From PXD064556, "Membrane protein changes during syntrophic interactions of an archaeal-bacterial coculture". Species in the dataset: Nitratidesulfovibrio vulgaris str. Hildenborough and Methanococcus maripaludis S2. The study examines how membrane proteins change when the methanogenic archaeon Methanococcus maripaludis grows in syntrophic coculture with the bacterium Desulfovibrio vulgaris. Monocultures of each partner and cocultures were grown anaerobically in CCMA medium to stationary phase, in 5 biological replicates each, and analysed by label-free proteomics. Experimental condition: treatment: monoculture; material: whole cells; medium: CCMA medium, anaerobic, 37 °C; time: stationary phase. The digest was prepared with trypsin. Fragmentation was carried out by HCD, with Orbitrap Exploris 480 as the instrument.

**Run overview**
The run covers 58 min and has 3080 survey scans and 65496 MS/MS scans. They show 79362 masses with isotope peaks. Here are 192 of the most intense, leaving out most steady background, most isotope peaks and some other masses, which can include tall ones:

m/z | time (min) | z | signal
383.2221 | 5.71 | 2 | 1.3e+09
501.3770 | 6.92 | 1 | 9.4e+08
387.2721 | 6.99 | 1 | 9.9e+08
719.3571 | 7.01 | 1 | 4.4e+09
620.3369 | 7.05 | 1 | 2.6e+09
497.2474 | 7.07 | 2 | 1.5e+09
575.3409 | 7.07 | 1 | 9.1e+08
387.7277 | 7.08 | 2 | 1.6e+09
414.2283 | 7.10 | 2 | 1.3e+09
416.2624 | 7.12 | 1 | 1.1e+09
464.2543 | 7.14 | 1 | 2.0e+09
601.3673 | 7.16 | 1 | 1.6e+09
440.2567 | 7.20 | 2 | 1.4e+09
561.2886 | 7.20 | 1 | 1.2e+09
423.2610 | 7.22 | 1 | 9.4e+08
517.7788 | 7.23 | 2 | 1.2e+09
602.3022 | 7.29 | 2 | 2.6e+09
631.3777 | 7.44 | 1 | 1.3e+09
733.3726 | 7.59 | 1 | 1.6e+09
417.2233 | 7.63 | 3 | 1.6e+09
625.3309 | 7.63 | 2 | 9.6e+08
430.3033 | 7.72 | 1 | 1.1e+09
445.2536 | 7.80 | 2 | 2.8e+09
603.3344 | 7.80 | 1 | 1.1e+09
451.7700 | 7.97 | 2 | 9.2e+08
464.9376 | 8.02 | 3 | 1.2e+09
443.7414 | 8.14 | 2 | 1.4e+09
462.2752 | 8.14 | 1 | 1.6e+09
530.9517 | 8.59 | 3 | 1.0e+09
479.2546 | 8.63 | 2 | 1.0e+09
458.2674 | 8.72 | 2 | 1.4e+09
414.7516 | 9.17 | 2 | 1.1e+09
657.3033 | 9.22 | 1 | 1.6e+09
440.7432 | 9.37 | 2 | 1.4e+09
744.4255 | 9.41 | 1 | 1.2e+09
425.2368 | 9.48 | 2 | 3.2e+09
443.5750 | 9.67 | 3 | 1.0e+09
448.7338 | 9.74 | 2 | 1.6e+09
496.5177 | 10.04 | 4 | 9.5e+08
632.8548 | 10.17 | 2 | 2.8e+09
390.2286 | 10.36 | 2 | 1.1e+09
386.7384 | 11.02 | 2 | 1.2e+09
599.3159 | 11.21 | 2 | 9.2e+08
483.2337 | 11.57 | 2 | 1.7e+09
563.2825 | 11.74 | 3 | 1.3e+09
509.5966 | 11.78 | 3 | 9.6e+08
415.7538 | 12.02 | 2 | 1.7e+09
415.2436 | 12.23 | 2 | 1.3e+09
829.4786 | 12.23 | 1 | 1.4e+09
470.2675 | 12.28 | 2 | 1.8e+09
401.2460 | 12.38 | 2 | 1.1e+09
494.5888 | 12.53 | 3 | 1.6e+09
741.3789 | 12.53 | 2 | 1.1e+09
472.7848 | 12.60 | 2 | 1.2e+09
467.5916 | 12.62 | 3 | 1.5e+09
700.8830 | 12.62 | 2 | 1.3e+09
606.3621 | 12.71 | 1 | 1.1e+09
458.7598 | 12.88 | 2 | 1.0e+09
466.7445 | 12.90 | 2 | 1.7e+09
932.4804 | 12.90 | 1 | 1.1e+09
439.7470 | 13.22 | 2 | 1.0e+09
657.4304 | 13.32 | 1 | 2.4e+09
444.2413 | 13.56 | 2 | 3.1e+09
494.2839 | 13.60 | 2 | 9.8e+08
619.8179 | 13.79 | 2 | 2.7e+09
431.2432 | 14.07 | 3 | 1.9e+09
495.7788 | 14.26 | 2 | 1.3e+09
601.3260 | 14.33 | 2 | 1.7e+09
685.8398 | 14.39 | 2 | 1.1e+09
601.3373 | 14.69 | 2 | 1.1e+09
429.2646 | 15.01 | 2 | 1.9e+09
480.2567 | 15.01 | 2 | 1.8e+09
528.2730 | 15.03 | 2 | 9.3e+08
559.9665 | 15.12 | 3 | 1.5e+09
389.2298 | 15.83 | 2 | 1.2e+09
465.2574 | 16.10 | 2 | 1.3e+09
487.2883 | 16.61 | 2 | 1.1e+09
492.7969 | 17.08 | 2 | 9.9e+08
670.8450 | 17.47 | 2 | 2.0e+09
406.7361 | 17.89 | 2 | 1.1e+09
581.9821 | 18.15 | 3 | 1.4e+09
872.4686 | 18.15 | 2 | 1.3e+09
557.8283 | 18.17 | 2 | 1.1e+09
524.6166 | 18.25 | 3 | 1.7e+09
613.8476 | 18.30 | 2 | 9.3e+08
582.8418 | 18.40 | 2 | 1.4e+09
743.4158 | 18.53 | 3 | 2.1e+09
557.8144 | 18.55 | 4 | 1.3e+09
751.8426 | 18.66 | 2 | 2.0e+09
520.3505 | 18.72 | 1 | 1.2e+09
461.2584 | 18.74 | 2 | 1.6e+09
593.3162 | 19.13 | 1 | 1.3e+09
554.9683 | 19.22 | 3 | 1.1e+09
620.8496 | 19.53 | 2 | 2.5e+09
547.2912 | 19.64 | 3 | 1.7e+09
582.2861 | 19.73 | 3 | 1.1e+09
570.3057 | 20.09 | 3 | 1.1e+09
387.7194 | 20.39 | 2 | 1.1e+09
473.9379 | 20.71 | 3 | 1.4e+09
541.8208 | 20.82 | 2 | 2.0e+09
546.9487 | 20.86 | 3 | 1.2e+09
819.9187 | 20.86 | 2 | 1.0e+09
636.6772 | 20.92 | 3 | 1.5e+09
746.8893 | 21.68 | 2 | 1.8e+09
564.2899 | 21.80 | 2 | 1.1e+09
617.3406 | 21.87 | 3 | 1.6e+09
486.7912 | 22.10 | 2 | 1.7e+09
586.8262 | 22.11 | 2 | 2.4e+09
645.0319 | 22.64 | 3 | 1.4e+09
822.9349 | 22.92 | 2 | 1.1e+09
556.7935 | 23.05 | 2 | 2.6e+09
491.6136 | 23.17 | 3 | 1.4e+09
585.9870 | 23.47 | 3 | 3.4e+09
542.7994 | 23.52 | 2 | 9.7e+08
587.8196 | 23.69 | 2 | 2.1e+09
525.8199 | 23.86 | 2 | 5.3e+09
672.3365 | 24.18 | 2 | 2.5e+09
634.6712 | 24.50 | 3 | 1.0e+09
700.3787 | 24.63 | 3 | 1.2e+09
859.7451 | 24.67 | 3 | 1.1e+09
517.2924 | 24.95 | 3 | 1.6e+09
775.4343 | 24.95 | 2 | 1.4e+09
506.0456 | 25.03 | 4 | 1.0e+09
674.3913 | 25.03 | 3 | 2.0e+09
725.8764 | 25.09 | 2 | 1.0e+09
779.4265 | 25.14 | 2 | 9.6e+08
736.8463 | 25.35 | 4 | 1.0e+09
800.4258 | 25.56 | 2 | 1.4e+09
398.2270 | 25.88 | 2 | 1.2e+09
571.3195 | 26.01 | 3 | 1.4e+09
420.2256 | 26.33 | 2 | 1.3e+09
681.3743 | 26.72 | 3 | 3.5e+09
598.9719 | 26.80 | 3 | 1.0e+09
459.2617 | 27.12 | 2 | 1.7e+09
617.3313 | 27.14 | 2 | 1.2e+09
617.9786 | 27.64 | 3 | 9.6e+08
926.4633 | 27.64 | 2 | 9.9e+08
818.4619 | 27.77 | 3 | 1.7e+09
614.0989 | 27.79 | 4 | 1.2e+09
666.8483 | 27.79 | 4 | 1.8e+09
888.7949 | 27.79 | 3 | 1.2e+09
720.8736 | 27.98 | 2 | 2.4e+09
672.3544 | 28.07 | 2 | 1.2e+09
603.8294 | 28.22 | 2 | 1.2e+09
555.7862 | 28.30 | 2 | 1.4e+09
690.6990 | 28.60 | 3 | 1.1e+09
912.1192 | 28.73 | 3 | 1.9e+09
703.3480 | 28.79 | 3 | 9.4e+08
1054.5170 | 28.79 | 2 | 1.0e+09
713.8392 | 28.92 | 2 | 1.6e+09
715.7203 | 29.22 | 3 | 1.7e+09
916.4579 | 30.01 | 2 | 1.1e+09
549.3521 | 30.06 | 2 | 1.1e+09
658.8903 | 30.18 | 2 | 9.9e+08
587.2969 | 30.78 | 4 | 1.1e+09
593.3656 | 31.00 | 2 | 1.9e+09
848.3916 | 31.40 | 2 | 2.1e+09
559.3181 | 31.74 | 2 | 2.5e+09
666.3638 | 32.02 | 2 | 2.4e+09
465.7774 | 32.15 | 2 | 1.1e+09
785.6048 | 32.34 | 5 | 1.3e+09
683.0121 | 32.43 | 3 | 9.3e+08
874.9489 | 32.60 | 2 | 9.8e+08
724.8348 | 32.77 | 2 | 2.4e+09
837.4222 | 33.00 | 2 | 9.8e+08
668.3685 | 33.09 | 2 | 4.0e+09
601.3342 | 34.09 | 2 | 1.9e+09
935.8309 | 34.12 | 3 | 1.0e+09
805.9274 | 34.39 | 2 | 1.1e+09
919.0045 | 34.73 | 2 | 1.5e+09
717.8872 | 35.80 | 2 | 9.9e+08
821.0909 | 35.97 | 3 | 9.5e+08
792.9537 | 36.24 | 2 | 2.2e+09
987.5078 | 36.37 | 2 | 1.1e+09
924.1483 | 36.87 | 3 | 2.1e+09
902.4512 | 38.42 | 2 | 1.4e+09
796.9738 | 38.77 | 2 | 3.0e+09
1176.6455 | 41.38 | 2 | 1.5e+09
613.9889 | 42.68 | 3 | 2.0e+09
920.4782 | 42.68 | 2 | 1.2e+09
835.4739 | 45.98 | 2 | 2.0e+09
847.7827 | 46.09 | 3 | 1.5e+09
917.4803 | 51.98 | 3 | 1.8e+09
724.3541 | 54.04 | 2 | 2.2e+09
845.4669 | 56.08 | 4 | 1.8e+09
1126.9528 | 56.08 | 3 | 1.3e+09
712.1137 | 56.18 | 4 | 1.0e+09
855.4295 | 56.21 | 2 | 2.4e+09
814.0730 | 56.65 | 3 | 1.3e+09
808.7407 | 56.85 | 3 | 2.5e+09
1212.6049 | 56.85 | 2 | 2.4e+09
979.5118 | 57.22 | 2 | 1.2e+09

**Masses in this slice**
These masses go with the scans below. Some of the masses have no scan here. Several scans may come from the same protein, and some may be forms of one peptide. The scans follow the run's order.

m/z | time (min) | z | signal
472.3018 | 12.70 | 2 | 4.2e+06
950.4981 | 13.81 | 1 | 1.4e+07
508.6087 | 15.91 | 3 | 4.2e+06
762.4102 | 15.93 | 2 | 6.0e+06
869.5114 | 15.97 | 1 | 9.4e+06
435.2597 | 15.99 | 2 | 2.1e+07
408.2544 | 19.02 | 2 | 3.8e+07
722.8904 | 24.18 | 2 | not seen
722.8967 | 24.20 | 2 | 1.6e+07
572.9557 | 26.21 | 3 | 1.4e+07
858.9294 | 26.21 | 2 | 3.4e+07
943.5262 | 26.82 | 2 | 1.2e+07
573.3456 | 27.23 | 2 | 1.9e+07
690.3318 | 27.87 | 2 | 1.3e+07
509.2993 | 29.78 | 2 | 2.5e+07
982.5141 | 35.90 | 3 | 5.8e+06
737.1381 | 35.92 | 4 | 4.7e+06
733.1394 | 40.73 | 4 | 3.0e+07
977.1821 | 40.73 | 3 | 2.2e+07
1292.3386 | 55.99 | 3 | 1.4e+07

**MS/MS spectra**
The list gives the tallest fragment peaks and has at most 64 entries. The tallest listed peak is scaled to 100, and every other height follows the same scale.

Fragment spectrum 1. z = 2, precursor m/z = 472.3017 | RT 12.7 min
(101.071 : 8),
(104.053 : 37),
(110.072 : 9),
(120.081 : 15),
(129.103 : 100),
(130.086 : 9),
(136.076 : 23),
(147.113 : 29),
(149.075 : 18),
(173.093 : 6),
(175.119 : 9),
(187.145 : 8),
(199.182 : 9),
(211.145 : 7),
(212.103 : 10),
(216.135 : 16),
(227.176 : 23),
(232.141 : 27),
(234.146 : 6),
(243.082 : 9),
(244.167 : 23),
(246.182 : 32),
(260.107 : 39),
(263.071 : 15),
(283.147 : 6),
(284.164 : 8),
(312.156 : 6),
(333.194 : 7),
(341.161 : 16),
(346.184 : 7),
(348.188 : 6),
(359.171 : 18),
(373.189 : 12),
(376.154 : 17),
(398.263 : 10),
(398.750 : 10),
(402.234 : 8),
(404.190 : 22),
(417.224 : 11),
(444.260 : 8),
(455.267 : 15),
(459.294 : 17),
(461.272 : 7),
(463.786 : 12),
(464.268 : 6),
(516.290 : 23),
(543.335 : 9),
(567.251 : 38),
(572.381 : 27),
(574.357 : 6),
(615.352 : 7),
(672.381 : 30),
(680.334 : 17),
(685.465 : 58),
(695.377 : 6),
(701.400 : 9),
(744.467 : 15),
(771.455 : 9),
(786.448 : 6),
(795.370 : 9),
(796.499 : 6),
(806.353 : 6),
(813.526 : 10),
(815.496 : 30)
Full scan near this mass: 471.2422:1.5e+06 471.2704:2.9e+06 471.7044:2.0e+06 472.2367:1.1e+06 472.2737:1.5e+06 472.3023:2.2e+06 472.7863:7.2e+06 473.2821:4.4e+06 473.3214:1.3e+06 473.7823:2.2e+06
Peak labels: {"y1-H2O+": 129.103, "y1-NH3+": 130.086, "y1+": 147.113, "y2-H2O+": 216.135, "y2+": 234.146, "y3+": 348.188, "y4+": 461.272, "parent-NH3++": 463.786, "y5+": 574.357, "y7+": 744.467, "y8+": 815.496}
Proposed peptides:
- KAGLLLNSK | 0.45
- KAGILLNSK | 0.45
Leucine and isoleucine cannot be told apart here.
Likely interfering peptide: M(+15.99)DLYGDGR [z=2] - y1+ 175.119, y2+ 232.141, b2+ 263.071, b3+ 376.154, y4+ 404.190, y5+ 567.251, y6+ 680.334, y7+ 795.370

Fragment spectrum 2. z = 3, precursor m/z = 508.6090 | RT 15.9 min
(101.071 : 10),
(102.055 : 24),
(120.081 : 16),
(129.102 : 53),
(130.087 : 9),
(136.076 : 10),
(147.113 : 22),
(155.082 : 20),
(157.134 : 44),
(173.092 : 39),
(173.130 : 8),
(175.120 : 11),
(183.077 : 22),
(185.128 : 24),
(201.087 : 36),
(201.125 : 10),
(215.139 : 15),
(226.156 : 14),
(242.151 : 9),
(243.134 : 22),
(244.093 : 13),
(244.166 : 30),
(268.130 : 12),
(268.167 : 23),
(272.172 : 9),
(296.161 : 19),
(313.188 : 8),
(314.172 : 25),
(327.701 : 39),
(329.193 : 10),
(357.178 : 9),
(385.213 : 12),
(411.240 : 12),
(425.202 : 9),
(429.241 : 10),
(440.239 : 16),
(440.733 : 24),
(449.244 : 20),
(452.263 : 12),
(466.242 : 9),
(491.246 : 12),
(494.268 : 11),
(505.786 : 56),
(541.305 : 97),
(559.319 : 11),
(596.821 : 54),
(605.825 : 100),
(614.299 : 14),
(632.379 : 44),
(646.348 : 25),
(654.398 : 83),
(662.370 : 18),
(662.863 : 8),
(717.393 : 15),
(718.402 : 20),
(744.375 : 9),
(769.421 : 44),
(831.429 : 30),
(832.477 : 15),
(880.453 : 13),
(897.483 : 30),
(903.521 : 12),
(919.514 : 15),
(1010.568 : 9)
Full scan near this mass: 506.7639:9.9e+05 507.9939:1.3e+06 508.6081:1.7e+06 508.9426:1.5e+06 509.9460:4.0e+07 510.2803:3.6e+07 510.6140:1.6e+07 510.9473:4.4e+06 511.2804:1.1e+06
Peak labels: {"imm(Q)": 101.071, "a1+": 102.055, "y1-H2O+": 129.102, "y1-NH3+": 130.087, "y1+": 147.113, "int(AI-CO)": 157.134, "a2+": 173.092, "b2-H2O+": 183.077, "int(AI)": 185.128, "b2+": 201.087, "int(IE-CO)": 215.139, "y2-H2O+": 226.156, "int(LQ)": 242.151, "int(IE)": 243.134, "int(QD)": 244.093, "y2+": 244.166, "b3-H2O+": 296.161, "int(ALQ)": 313.188, "b3+": 314.172, "y6++": 327.701, "int(LQD)": 357.178, "y7++": 385.213, "b4-H2O+": 425.202, "y8-H2O++": 440.239, "y8-NH3++": 440.733, "y8++": 449.244, "y9++": 505.786, "y10++": 541.305, "y11-H2O++": 596.821, "y11++": 605.825, "y6+": 654.398, "y12++": 662.370, "y7+": 769.421, "y8-NH3+": 880.453, "y8+": 897.483, "y9+": 1010.568}
Proposed peptides:
- EAIEALQDPKNAPK | 0.99

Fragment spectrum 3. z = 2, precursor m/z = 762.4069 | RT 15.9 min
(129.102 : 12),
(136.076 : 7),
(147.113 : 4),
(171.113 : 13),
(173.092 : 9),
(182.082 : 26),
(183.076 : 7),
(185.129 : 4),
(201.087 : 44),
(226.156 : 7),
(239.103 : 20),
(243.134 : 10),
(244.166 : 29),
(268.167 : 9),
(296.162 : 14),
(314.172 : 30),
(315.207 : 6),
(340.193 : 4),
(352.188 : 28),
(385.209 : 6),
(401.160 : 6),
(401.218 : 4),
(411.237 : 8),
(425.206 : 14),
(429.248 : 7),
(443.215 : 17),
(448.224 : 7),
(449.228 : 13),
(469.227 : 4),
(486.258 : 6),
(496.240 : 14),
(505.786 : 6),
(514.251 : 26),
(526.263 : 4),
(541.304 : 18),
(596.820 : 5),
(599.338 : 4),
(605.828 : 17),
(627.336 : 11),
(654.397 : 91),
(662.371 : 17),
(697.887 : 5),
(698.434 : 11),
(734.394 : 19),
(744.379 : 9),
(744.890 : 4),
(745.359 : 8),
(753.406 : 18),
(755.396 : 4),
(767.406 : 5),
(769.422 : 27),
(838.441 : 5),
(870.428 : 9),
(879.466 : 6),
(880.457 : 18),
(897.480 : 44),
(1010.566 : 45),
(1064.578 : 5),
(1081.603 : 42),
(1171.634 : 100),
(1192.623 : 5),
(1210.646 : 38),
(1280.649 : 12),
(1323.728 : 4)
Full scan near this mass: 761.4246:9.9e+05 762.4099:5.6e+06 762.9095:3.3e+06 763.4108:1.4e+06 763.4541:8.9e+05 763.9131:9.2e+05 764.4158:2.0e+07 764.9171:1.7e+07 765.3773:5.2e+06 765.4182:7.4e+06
Same neutral mass as scan 2, at another charge and at about the same time. Shared peaks include scan 2's y6+, y7+, y8+, y9+, y9++, y10++, y11++ and y12++.
Peak labels: {"y1-H2O+": 129.102, "y1+": 147.113, "a2+": 173.092, "b2-H2O+": 183.076, "int(AI)": 185.129, "b2+": 201.087, "y2-H2O+": 226.156, "int(IE)": 243.134, "y2+": 244.166, "b3-H2O+": 296.162, "b3+": 314.172, "y3+": 315.207, "int(AIEA)": 385.209, "y4-H2O+": 411.237, "b4-H2O+": 425.206, "y4+": 429.248, "b4+": 443.215, "a5+": 486.258, "b5-H2O+": 496.240, "y9++": 505.786, "b5+": 514.251, "y10++": 541.304, "y11-H2O++": 596.820, "a6+": 599.338, "y11++": 605.828, "b6+": 627.336, "y6+": 654.397, "y12++": 662.371, "y13++": 697.887, "parent-H2O++": 753.406, "b7+": 755.396, "y7+": 769.422, "b8+": 870.428, "y8-H2O+": 879.466, "y8-NH3+": 880.457, "y8+": 897.480, "y9+": 1010.566, "y10-NH3+": 1064.578, "y10+": 1081.603, "y11-H2O+": 1192.623, "y11+": 1210.646, "b12+": 1280.649, "y12+": 1323.728}
Proposed peptides:
- EAIEALQDPKNAPK | 0.99

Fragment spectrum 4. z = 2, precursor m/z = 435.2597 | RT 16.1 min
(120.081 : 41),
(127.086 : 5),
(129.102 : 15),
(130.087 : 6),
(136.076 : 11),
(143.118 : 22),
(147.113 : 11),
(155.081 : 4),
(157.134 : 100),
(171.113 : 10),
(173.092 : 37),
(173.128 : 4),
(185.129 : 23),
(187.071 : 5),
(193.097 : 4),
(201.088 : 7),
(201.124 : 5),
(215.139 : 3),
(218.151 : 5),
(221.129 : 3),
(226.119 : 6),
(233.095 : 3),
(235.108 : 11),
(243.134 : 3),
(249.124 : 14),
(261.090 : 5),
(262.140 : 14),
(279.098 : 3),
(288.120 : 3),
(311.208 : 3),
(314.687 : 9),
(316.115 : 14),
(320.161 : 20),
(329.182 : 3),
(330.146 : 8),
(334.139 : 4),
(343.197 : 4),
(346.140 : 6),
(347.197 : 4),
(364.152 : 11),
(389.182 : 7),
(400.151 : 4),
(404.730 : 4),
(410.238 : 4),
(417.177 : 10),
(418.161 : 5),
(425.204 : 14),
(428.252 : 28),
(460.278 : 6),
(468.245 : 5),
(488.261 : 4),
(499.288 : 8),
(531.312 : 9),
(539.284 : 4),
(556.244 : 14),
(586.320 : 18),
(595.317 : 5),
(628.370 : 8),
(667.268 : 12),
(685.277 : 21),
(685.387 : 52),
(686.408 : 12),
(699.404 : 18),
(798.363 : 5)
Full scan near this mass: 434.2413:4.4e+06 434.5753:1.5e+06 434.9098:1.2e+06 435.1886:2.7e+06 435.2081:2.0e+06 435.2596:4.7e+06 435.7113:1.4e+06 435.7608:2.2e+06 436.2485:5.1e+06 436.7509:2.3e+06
Peak labels: {"y1-H2O+": 129.102, "y1-NH3+": 130.087, "y1+": 147.113, "a2+": 157.134, "b2+": 185.129, "y2-NH3+": 201.124, "y2+": 218.151, "int(GPA)": 226.119, "y6++": 314.687, "y3-H2O+": 329.182, "y7++": 343.197, "y3+": 347.197, "b5+": 410.238, "y4+": 460.278, "y5+": 531.312, "y6+": 628.370, "y7+": 685.387}
Proposed peptides:
- AIGPALEAK | 0.99

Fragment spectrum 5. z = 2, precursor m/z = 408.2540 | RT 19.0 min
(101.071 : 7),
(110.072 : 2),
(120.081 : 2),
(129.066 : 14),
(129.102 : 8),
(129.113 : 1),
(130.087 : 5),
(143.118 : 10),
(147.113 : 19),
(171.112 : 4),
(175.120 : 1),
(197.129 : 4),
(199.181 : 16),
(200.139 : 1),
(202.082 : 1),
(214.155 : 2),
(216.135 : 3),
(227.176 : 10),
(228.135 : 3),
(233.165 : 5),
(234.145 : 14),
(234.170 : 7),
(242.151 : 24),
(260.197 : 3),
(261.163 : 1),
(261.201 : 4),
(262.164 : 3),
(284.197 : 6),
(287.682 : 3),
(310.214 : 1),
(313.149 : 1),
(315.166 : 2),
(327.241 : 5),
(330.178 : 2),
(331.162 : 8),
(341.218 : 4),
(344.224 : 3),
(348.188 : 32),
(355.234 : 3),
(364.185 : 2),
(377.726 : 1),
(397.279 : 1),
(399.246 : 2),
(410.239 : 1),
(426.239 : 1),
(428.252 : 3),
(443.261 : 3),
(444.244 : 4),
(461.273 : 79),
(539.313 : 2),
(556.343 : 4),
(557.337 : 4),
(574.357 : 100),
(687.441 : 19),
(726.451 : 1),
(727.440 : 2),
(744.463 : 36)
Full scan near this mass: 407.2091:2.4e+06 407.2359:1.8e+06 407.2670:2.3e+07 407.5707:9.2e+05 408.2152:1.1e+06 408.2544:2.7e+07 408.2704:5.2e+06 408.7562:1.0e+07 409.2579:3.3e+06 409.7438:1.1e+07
Peak labels: {"a2+": 101.071, "b2+": 129.066, "y1-H2O+": 129.102, "y1-NH3+": 130.087, "int(GL-CO)": 143.118, "y1+": 147.113, "int(GL)": 171.112, "int(LL-CO)": 199.181, "int(LN-CO)": 200.139, "int(NS)": 202.082, "a3+": 214.155, "y2-H2O+": 216.135, "int(LL)": 227.176, "int(LN)": 228.135, "y2+": 234.145, "b3+": 242.151, "int(GLL)": 284.197, "y5++": 287.682, "int(LNS)": 315.166, "a4+": 327.241, "y3-H2O+": 330.178, "y3-NH3+": 331.162, "int(LLN)": 341.218, "y6++": 344.224, "y3+": 348.188, "b4+": 355.234, "int(GLLL)": 397.279, "parent-H2O++": 399.246, "int(LLNS)": 428.252, "y4-H2O+": 443.261, "y4-NH3+": 444.244, "y4+": 461.273, "y5-H2O+": 556.343, "y5+": 574.357, "y6+": 687.441, "y7-H2O+": 726.451, "y7-NH3+": 727.440, "y7+": 744.463}
Proposed peptides:
- AGLLLNSK | 0.50
- AGILLNSK | 0.50
Leucine and isoleucine cannot be told apart here.

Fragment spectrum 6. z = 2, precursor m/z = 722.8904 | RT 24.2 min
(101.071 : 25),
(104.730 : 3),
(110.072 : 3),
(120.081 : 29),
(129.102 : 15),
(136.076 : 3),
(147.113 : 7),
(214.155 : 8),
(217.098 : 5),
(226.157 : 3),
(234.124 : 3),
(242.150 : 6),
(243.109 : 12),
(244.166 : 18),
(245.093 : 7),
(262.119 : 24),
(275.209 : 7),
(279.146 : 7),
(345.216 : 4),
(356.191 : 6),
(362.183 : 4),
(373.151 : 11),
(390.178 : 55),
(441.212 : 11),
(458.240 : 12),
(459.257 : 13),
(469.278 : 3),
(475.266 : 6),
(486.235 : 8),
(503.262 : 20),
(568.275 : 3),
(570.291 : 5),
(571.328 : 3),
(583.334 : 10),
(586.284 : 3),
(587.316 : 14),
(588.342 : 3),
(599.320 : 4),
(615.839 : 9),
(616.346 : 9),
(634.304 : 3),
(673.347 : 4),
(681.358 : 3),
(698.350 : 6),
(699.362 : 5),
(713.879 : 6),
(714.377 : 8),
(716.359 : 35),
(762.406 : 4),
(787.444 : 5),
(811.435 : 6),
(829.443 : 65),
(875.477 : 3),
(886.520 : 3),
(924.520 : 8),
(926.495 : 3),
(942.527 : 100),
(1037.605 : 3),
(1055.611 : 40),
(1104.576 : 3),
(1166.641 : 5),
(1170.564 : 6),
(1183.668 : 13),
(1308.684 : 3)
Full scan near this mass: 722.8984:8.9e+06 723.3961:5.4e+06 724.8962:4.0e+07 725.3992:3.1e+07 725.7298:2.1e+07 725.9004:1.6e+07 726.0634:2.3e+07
Peak labels: {"imm(Q)": 101.071, "imm(F)": 120.081, "y1-H2O+": 129.102, "y1+": 147.113, "int(QI-CO)": 214.155, "y2-H2O+": 226.157, "a2+": 234.124, "int(QI)": 242.150, "int(NQ)": 243.109, "y2+": 244.166, "b2-NH3+": 245.093, "b2+": 262.119, "y3+": 345.216, "int(NQI)": 356.191, "a3+": 362.183, "b3-NH3+": 373.151, "b3+": 390.178, "y5+": 459.257, "int(NQII)": 469.278, "a4+": 475.266, "b4-NH3+": 486.235, "b4+": 503.262, "y6-NH3+": 570.291, "y11-H2O++": 583.334, "y6+": 587.316, "b5-NH3+": 599.320, "b5+": 616.346, "y7-H2O+": 698.350, "parent-NH3++": 714.377, "y7+": 716.359, "y8-H2O+": 811.435, "y8+": 829.443, "y9-H2O+": 924.520, "y9+": 942.527, "y10-H2O+": 1037.605, "y10+": 1055.611, "y11-NH3+": 1166.641, "y11+": 1183.668}
Proposed peptides:
- FNQIIIEQGGTPK | 0.90

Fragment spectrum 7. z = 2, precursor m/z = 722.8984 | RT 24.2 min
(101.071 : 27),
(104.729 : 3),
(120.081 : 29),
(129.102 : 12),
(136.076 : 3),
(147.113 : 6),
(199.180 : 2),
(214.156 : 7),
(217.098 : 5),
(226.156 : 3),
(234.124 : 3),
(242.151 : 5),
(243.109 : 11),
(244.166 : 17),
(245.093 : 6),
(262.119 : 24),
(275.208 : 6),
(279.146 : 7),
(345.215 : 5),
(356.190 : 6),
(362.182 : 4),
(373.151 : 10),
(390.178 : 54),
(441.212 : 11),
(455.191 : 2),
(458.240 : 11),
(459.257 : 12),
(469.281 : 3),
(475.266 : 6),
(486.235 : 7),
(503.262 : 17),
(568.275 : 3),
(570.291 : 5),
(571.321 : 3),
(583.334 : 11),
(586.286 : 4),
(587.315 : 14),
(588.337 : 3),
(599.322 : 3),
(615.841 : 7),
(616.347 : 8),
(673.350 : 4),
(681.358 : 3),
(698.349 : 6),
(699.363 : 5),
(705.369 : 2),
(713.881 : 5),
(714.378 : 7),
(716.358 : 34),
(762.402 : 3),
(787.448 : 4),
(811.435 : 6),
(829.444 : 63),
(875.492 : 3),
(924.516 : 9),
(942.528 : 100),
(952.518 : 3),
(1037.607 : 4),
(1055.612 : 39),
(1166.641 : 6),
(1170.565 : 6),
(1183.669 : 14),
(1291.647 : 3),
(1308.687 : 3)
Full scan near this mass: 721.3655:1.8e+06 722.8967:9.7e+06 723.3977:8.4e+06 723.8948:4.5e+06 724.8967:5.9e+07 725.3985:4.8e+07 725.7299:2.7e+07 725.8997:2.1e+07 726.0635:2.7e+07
The same precursor as scan 6 and at about the same time. Shared peaks include scan 6's y3+, y5+, y6+, y7+, y8+, y9+, y10+ and y11+.
Peak labels: {"imm(Q)": 101.071, "imm(F)": 120.081, "y1-H2O+": 129.102, "y1+": 147.113, "int(QI-CO)": 214.156, "y2-H2O+": 226.156, "a2+": 234.124, "int(QI)": 242.151, "int(NQ)": 243.109, "y2+": 244.166, "b2-NH3+": 245.093, "b2+": 262.119, "y3+": 345.215, "int(NQI)": 356.190, "a3+": 362.182, "b3-NH3+": 373.151, "b3+": 390.178, "y5+": 459.257, "int(NQII)": 469.281, "a4+": 475.266, "b4-NH3+": 486.235, "b4+": 503.262, "y6-NH3+": 570.291, "y11-H2O++": 583.334, "y6+": 587.315, "b5-NH3+": 599.322, "b5+": 616.347, "y7-H2O+": 698.349, "parent-NH3++": 714.378, "y7+": 716.358, "y8-H2O+": 811.435, "y8+": 829.444, "y9-H2O+": 924.516, "y9+": 942.528, "y10-H2O+": 1037.607, "y10+": 1055.612, "y11-NH3+": 1166.641, "y11+": 1183.669}
Proposed peptides:
- FNQIIIEQGGTPK | 0.99

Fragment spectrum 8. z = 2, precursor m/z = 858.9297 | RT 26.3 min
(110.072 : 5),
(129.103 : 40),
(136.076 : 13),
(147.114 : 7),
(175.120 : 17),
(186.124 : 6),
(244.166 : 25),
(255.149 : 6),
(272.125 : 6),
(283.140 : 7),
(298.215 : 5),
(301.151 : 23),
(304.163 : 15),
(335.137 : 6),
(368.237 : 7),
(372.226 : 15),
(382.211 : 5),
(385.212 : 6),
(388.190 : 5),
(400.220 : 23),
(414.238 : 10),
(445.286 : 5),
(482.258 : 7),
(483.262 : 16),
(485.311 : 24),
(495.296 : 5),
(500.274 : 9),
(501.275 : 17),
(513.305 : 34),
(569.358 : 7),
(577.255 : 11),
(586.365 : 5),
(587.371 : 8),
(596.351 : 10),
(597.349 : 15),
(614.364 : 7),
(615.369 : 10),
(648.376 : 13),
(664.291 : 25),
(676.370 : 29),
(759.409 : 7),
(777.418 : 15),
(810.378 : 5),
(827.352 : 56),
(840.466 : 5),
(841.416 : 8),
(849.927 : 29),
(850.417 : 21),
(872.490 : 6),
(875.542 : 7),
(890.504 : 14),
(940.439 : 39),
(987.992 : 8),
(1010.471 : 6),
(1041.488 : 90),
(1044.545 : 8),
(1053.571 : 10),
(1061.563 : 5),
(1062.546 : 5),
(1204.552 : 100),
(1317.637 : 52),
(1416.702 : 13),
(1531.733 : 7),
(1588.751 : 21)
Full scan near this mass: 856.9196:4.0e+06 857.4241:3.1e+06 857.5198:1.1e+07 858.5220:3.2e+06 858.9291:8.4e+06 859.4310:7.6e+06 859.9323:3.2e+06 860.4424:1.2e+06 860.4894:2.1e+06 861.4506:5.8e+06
Peak labels: {"imm(Y)": 136.076, "y1+": 175.120, "b2+": 186.124, "int(GDV)": 272.125, "b3-H2O+": 283.140, "b3+": 301.151, "y2+": 304.163, "a4+": 372.226, "b4-H2O+": 382.211, "int(GDVL)": 385.212, "b4+": 400.220, "a5+": 485.311, "b5-H2O+": 495.296, "b5+": 513.305, "y5+": 577.255, "a6+": 648.376, "y6+": 664.291, "b6+": 676.370, "b7-H2O+": 759.409, "b7+": 777.418, "y7+": 827.352, "parent-H2O++": 849.927, "parent-NH3++": 850.417, "b8-H2O+": 872.490, "b8+": 890.504, "y8+": 940.439, "y9+": 1041.488, "b9+": 1053.571, "y10+": 1204.552, "y11+": 1317.637, "y12+": 1416.702, "y13+": 1531.733, "y14+": 1588.751}
Proposed peptides:
- KGDVLYTIYSGSEER | 0.99

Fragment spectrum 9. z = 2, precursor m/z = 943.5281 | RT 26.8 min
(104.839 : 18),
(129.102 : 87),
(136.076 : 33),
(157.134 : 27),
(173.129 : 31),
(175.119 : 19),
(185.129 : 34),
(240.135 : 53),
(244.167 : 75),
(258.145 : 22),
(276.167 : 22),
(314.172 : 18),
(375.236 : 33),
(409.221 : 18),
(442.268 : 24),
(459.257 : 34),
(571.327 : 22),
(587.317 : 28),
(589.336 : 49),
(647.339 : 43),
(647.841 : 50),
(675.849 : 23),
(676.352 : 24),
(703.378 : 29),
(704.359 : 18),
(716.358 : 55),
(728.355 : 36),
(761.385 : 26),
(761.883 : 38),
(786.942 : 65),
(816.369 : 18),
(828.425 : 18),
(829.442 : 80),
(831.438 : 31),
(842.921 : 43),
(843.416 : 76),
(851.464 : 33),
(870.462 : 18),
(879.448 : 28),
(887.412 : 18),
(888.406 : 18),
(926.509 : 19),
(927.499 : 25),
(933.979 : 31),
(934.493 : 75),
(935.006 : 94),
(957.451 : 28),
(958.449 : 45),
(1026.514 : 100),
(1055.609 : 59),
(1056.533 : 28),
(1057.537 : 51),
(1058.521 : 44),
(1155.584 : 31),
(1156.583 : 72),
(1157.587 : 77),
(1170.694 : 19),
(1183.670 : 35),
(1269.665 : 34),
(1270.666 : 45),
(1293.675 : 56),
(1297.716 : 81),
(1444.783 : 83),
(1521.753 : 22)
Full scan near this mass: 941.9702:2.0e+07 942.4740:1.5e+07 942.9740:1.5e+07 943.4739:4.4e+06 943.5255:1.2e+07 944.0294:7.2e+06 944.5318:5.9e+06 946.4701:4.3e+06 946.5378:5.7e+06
Relative to scan 7, this peptide measures about 441.26 Da heavier. Recurring here: scan 7's y2+, y5+, y6+, y7+, y8+, y10+ and y11+. Moved by the same mass: that scan's b2+ to 703.378 (b6+ here), b3+ to 831.438 (b7+ here).
Peak labels: {"y1-H2O+": 129.102, "a2+": 157.134, "b2+": 185.129, "int(EK-H2O)": 240.135, "y2+": 244.167, "int(EK)": 258.145, "b3+": 314.172, "b4+": 442.268, "y5+": 459.257, "b5-H2O+": 571.327, "y6+": 587.317, "b5+": 589.336, "b6+": 703.378, "y7+": 716.358, "y14++": 786.942, "y8+": 829.442, "b7+": 831.438, "y15++": 851.464, "b8-H2O+": 926.509, "b8-NH3+": 927.499, "parent-NH3++": 935.006, "y10+": 1055.609, "b10+": 1170.694, "y11+": 1183.670, "y12+": 1297.716, "y13+": 1444.783}
Proposed peptides:
- ALEKFNQIIIEQGGTPK | 0.99
Likely interfering peptide: DAGENKIVVAAGYADAYR [z=2] - y1+ 175.119, y3+ 409.221, b7+ 728.355, y9+ 957.451, y11+ 1155.584

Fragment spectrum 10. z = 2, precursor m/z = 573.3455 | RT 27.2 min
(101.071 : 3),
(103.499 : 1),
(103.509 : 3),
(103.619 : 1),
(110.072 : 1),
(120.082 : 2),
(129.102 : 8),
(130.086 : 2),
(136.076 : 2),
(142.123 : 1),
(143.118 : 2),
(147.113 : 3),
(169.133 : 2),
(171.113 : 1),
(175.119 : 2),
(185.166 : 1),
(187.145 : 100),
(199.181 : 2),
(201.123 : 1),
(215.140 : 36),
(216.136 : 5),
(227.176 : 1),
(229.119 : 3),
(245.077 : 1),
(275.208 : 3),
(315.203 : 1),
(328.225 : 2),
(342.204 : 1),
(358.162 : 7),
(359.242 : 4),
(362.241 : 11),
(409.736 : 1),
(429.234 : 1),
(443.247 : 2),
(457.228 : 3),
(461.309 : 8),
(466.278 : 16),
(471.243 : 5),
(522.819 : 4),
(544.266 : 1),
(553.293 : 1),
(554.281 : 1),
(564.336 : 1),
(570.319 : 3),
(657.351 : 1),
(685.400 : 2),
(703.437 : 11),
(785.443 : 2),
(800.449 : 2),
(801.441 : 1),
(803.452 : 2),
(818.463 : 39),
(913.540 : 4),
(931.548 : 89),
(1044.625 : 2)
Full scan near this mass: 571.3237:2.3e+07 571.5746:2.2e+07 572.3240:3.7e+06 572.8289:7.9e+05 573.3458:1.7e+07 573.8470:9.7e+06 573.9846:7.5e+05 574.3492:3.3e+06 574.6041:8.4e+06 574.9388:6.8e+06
Peak labels: {"y1-H2O+": 129.102, "y1-NH3+": 130.086, "y1+": 147.113, "a2+": 187.145, "int(II-CO)": 199.181, "int(ID-CO)": 201.123, "b2+": 215.140, "int(SK)": 216.136, "int(II)": 227.176, "int(ID)": 229.119, "int(DE)": 245.077, "y2+": 275.208, "int(VSK)": 315.203, "b3+": 328.225, "int(IID)": 342.204, "int(IDE)": 358.162, "y3+": 362.241, "y7++": 409.736, "int(EIVS)": 429.234, "b4+": 443.247, "int(DEIV)": 457.228, "y4+": 461.309, "y8++": 466.278, "int(IIDE)": 471.243, "y9++": 522.819, "b5-H2O+": 554.281, "parent-H2O++": 564.336, "y6+": 703.437, "y7-H2O+": 800.449, "y7-NH3+": 801.441, "y7+": 818.463, "y8-H2O+": 913.540, "y8+": 931.548, "y9+": 1044.625}
Proposed peptides:
- TIIDEIVSKK | 0.99

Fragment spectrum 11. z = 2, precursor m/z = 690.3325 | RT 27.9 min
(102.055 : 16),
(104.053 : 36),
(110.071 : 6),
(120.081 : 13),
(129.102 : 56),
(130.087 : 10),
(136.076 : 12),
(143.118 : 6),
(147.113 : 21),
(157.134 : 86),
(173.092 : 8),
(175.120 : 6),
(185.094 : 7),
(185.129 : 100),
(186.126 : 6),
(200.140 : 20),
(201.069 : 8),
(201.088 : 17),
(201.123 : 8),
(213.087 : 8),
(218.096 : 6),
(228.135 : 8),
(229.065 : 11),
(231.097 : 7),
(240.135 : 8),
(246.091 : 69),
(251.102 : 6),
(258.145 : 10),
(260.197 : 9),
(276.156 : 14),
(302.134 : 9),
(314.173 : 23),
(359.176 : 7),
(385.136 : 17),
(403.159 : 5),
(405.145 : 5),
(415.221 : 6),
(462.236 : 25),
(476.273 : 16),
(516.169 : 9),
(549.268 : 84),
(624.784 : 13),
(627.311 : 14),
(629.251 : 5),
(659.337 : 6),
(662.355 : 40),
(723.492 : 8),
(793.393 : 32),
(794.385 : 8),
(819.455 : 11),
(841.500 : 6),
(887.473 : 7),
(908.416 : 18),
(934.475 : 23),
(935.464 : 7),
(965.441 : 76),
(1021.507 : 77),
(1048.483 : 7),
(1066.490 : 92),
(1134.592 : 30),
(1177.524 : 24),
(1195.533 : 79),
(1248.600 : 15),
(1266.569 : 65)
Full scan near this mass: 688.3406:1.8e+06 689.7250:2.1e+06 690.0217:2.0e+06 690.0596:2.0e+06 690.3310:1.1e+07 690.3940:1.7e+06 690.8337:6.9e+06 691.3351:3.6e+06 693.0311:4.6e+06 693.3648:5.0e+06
Peak labels: {"imm(E)": 102.055, "imm(M)": 104.053, "y1-H2O+": 129.102, "y1-NH3+": 130.087, "y1+": 147.113, "a2+": 157.134, "int(AE-CO)": 173.092, "b2+": 185.129, "int(AE)": 201.088, "int(IS)": 201.123, "int(ET-H2O)": 213.087, "int(ET)": 231.097, "y2-H2O+": 258.145, "y2+": 276.156, "int(AET)": 302.134, "b3+": 314.173, "int(TGDM)": 405.145, "b4+": 415.221, "y3+": 462.236, "y4+": 549.268, "y11-H2O++": 624.784, "y5+": 662.355, "y6+": 793.393, "y7+": 908.416, "y8+": 965.441, "y9-H2O+": 1048.483, "y9+": 1066.490, "y10-H2O+": 1177.524, "y10+": 1195.533, "y11+": 1266.569}
Proposed peptides:
- IAETGDMISWEK | 0.99
Likely interfering peptide: MNISDETISELK [z=2] - b2+ 246.091, y2+ 260.197, b3+ 359.176, y4+ 476.273, y8+ 934.475, y9+ 1021.507, y10+ 1134.592

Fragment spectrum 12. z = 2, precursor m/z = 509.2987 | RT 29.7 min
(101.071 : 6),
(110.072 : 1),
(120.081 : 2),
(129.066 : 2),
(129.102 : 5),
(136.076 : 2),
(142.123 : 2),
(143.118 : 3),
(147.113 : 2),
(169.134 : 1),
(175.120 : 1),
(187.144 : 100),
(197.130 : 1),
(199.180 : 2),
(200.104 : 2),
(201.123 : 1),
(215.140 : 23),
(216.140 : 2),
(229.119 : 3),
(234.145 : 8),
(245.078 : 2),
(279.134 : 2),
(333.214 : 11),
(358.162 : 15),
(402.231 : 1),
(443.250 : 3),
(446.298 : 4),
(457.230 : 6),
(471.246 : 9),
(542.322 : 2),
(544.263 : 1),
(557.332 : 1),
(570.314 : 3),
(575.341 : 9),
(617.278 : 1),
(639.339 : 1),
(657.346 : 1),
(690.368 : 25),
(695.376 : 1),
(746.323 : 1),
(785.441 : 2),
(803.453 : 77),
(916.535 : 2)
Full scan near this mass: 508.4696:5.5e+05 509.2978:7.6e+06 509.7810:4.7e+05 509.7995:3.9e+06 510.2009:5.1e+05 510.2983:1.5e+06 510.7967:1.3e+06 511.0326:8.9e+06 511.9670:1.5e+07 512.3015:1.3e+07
Against scan 10, this peptide measures about 128.09 Da lighter. Shared peaks include that scan's b2+, b4+ and y1+. Shifted by that mass: that scan's y3+ to 234.145 (y2+ here), y4+ to 333.214 (y3+ here), y6+ to 575.341 (y5+ here), y7+ to 690.368 (y6+ here), y8+ to 803.453 (y7+ here).
Peak labels: {"y1-H2O+": 129.102, "y1+": 147.113, "a2+": 187.144, "b2-H2O+": 197.130, "int(ID-CO)": 201.123, "b2+": 215.140, "int(ID)": 229.119, "y2+": 234.145, "int(DE)": 245.078, "y3+": 333.214, "int(IDE)": 358.162, "y7++": 402.231, "b4+": 443.250, "y4+": 446.298, "int(DEIV)": 457.230, "int(IIDE)": 471.246, "y5-H2O+": 557.332, "y5+": 575.341, "y6+": 690.368, "y7-H2O+": 785.441, "y7+": 803.453, "y8+": 916.535}
Proposed peptides:
- TIIDEIVSK | 0.99

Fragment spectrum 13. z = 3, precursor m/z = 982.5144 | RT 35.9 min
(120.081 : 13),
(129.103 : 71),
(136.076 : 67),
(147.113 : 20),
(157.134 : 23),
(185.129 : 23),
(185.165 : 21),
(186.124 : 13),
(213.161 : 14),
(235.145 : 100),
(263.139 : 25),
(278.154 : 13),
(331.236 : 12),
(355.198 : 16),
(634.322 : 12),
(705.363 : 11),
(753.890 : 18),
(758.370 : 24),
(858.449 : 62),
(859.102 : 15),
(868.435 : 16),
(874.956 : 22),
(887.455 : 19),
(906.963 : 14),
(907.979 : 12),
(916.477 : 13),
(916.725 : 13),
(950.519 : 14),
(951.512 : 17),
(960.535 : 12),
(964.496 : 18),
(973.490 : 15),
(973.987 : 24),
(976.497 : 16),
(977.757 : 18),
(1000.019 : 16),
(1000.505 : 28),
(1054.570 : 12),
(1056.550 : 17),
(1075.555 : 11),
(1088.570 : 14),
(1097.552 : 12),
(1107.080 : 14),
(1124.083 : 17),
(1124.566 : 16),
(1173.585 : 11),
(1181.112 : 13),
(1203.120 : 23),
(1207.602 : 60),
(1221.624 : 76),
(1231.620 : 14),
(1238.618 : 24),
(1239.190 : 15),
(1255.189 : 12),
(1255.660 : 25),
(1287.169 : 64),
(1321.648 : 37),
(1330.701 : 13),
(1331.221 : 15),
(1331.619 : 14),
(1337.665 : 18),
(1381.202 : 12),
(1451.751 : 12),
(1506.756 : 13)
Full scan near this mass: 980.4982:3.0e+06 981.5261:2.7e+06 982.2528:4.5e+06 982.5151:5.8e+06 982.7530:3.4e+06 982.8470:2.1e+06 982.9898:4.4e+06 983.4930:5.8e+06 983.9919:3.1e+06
Peak labels: {"a2+": 157.134, "b2+": 185.129, "b4-H2O+": 355.198, "y24+++": 887.455, "y15++": 907.979, "parent-H2O+++": 976.497, "y18++": 1088.570, "y19++": 1124.083, "y21++": 1203.120, "y22++": 1238.618, "y23++": 1287.169, "y24-H2O++": 1321.648, "y24++": 1330.701, "y25++": 1381.202}
Proposed peptides:
- AITSPAGTADVM(+15.99)EVLTNVELKEDEIKR | 0.90
Likely interfering peptide: TDLEGKNPLEYALQDMK [z=2] - y1+ 147.113, y2+ 278.154, y5+ 634.322, y6+ 705.363, b7+ 758.370, b10+ 1097.552, y10+ 1207.602

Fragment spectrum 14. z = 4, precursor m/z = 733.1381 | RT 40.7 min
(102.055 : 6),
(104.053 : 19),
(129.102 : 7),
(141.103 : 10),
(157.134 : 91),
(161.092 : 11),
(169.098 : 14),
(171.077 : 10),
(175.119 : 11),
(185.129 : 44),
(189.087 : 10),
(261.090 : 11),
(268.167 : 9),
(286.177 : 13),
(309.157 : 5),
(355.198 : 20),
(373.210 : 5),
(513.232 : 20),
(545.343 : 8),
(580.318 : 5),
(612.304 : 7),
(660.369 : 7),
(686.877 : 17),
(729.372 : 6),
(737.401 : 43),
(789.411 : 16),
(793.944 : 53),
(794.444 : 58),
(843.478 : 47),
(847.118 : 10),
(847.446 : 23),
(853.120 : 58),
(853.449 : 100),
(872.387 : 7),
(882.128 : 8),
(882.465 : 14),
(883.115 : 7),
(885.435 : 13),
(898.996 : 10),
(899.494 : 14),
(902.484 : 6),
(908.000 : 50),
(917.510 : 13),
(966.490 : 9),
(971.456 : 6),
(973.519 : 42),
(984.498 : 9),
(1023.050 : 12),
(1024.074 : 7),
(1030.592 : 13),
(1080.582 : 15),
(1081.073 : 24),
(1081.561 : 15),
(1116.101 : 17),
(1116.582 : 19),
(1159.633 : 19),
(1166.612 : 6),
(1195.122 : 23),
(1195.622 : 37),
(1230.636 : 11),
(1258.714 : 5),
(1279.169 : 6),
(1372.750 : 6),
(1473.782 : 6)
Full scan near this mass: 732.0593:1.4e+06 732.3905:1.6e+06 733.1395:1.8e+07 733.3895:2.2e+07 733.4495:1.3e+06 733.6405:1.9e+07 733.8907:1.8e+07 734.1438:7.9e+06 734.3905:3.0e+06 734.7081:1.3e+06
Compared with scan 13, this peptide measures about 16.00 Da lighter. Shared peaks include that scan's b2+. Moved by the same mass, divided by the ion's charge: scan 13's y21++ to 1195.122, y22++ to 1230.636, y23++ to 1279.169, y24+++ to 882.128.
Peak labels: {"imm(E)": 102.055, "imm(M)": 104.053, "int(PA-CO)": 141.103, "a2+": 157.134, "int(TS-CO)": 161.092, "int(PA)": 169.098, "int(TS-H2O)": 171.077, "y1+": 175.119, "b2+": 185.129, "int(TS)": 189.087, "int(ME)": 261.090, "b3-H2O+": 268.167, "b3+": 286.177, "b4-H2O+": 355.198, "b4+": 373.210, "int(PAGTAD)": 513.232, "y4+": 545.343, "y9++": 580.318, "y5+": 660.369, "y11++": 686.877, "y12++": 737.401, "y6+": 789.411, "y13++": 793.944, "y13++ isotope": 794.444, "y14++": 843.478, "y23+++": 853.120, "y23+++ isotope": 853.449, "y24+++": 882.128, "y24+++ isotope": 882.465, "b10+": 885.435, "y15-H2O++": 898.996, "y7-H2O+": 899.494, "y15++": 908.000, "y7+": 917.510, "b11-H2O+": 966.490, "y16++": 973.519, "b11+": 984.498, "y17++": 1023.050, "y8+": 1030.592, "y9+": 1159.633, "y20++": 1166.612, "y21++": 1195.122, "y21++ isotope": 1195.622, "y22++": 1230.636, "y10+": 1258.714, "y23++": 1279.169, "y11+": 1372.750, "y12+": 1473.782}
Proposed peptides:
- AITSPAGTADVMEVLTNVELKEDEIKR | 0.99

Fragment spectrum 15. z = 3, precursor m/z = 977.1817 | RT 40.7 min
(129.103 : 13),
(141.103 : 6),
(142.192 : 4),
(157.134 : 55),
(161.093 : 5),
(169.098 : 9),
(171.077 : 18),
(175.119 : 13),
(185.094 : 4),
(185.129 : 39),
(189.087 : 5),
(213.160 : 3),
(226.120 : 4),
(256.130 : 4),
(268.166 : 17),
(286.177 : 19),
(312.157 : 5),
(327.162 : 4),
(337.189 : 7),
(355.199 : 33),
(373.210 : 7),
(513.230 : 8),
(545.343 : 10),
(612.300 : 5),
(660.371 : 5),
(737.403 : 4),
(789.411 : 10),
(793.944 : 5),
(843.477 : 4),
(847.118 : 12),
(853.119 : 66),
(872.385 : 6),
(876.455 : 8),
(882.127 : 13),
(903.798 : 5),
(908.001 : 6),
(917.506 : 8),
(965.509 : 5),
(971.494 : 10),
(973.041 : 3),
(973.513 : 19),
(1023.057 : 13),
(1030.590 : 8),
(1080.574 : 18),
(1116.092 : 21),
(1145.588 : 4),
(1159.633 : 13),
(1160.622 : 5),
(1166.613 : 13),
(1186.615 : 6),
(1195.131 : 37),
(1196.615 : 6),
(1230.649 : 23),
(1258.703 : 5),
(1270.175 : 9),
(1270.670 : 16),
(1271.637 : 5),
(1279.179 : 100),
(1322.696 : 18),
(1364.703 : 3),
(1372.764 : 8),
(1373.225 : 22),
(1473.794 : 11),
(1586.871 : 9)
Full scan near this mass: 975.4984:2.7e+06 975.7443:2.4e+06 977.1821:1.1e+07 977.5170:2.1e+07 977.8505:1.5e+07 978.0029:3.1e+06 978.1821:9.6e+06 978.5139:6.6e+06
Same neutral mass as scan 14, at another charge and at about the same time. The peaks in common include that scan's y15++, y16++, y17++, y20++, y21++, y22++, y23++ and y24+++.
Peak labels: {"int(PA-CO)": 141.103, "a2+": 157.134, "int(TS-CO)": 161.093, "int(PA)": 169.098, "int(TS-H2O)": 171.077, "y1+": 175.119, "int(SP)": 185.094, "b2+": 185.129, "int(TS)": 189.087, "int(VL)": 213.160, "int(PAG)": 226.120, "int(SPA)": 256.130, "b3-H2O+": 268.166, "b3+": 286.177, "b4-H2O+": 355.199, "b4+": 373.210, "int(PAGTAD)": 513.230, "y4+": 545.343, "y5+": 660.371, "y12++": 737.403, "y6+": 789.411, "y13++": 793.944, "y14++": 843.477, "y24+++": 882.127, "y15++": 908.001, "y7+": 917.506, "parent-NH3+++": 971.494, "y16++": 973.513, "y17++": 1023.057, "y8+": 1030.590, "y18++": 1080.574, "y19++": 1116.092, "y9+": 1159.633, "y20++": 1166.613, "y21-NH3++": 1186.615, "y21++": 1195.131, "y22++": 1230.649, "y10+": 1258.703, "y23-H2O++": 1270.175, "y23-NH3++": 1270.670, "y23++": 1279.179, "y24++": 1322.696, "y25-NH3++": 1364.703, "y11+": 1372.764, "y25++": 1373.225, "y12+": 1473.794, "y13+": 1586.871}
Proposed peptides:
- AITSPAGTADVMEVLTNVELKEDEIKR | 0.99

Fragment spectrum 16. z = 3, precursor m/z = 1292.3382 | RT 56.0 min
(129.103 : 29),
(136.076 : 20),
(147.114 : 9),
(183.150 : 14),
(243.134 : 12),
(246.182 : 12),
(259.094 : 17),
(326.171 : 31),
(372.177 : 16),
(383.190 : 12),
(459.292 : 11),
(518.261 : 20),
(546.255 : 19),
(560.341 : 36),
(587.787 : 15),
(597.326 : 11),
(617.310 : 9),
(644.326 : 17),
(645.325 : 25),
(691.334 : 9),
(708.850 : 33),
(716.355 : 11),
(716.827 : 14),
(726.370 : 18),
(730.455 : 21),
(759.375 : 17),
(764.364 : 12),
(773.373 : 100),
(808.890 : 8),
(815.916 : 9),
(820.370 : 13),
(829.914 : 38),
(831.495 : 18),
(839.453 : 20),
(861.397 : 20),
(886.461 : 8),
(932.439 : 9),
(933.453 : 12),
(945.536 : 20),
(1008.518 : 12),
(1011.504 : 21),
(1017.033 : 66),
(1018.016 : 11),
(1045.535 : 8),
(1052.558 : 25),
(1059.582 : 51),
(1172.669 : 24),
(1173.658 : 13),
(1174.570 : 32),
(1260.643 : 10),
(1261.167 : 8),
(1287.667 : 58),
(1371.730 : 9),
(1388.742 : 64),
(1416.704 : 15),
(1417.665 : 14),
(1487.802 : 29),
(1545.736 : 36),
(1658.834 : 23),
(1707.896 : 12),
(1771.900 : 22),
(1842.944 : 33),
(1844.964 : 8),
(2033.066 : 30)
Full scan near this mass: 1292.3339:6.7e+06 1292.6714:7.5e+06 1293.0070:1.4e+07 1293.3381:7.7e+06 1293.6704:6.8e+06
Peak labels: {"y1-H2O+": 129.103, "imm(Y)": 136.076, "y1+": 147.114, "int(EI)": 243.134, "y2+": 246.182, "int(EE)": 259.094, "int(PID)": 326.171, "int(EEI)": 372.177, "y4+": 459.292, "int(PIDGY)": 546.255, "y5+": 560.341, "b10++": 587.787, "b5+": 597.326, "b11++": 644.326, "int(PIDGYV)": 645.325, "b12++": 708.850, "b6+": 726.370, "y7+": 730.455, "b13-H2O++": 764.364, "b13++": 773.373, "b14++": 829.914, "y8+": 831.495, "b7+": 839.453, "b15++": 886.461, "y9+": 945.536, "y19-NH3++": 1008.518, "b9+": 1011.504, "y19++": 1017.033, "y20++": 1052.558, "y10+": 1059.582, "y11+": 1172.669, "b10+": 1174.570, "y13-NH3+": 1371.730, "y13+": 1388.742, "b12+": 1416.704, "y14+": 1487.802, "b13+": 1545.736, "b14+": 1658.834, "y16+": 1707.896, "b15+": 1771.900, "b16+": 1842.944, "y19+": 2033.066}
Proposed peptides:
- KPEEIELGDYIEEIIAPIDGYVTDINNTGITNVVK | 0.99

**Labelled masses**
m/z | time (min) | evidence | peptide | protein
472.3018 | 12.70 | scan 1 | KAGLLLNSK (I or L uncertain) | MMP0327 (or a close relative)
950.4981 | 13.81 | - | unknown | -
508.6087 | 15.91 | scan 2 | EAIEALQDPKNAPK | MMP0327
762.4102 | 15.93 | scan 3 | EAIEALQDPKNAPK | MMP0327
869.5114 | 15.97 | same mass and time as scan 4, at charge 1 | AIGPALEAK | MMP0327 (or a close relative)
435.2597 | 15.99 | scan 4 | AIGPALEAK | MMP0327 (or a close relative)
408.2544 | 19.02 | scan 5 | AGLLLNSK (I or L uncertain) | MMP0327 (or a close relative)
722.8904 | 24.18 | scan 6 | FNQIIIEQGGTPK | MMP0327
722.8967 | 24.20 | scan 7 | FNQIIIEQGGTPK | MMP0327
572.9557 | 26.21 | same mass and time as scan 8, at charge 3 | KGDVLYTIYSGSEER | MMP0327
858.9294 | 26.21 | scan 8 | KGDVLYTIYSGSEER | MMP0327
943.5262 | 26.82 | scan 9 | ALEKFNQIIIEQGGTPK | MMP0327
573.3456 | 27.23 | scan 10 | TIIDEIVSKK | MMP0327 (or a close relative)
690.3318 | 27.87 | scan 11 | IAETGDMISWEK | MMP0327 (or a close relative)
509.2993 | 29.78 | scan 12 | TIIDEIVSK | MMP0327 (or a close relative)
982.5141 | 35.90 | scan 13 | AITSPAGTADVM(+15.99)EVLTNVELKEDEIKR | MMP0327
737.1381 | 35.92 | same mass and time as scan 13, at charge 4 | AITSPAGTADVM(+15.99)EVLTNVELKEDEIKR | MMP0327
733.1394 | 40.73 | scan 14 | AITSPAGTADVMEVLTNVELKEDEIKR | MMP0327
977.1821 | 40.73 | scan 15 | AITSPAGTADVMEVLTNVELKEDEIKR | MMP0327
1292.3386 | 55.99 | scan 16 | KPEEIELGDYIEEIIAPIDGYVTDINNTGITNVVK | MMP0327

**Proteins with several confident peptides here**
- Scans 1, 2, 3, 4, 5, 6, 7, 8, 9, 10, 11, 12, 13, 14, 15 and 16: 12 peptides of AMP phosphorylase (MMP0327, Q6M0E4). These scans cover residues 109-118, 148-159, 198-224, 329-351, 389-440, 449-457 and 464-478 of its 505 residues. 6 of the peptides could also come from a close relative.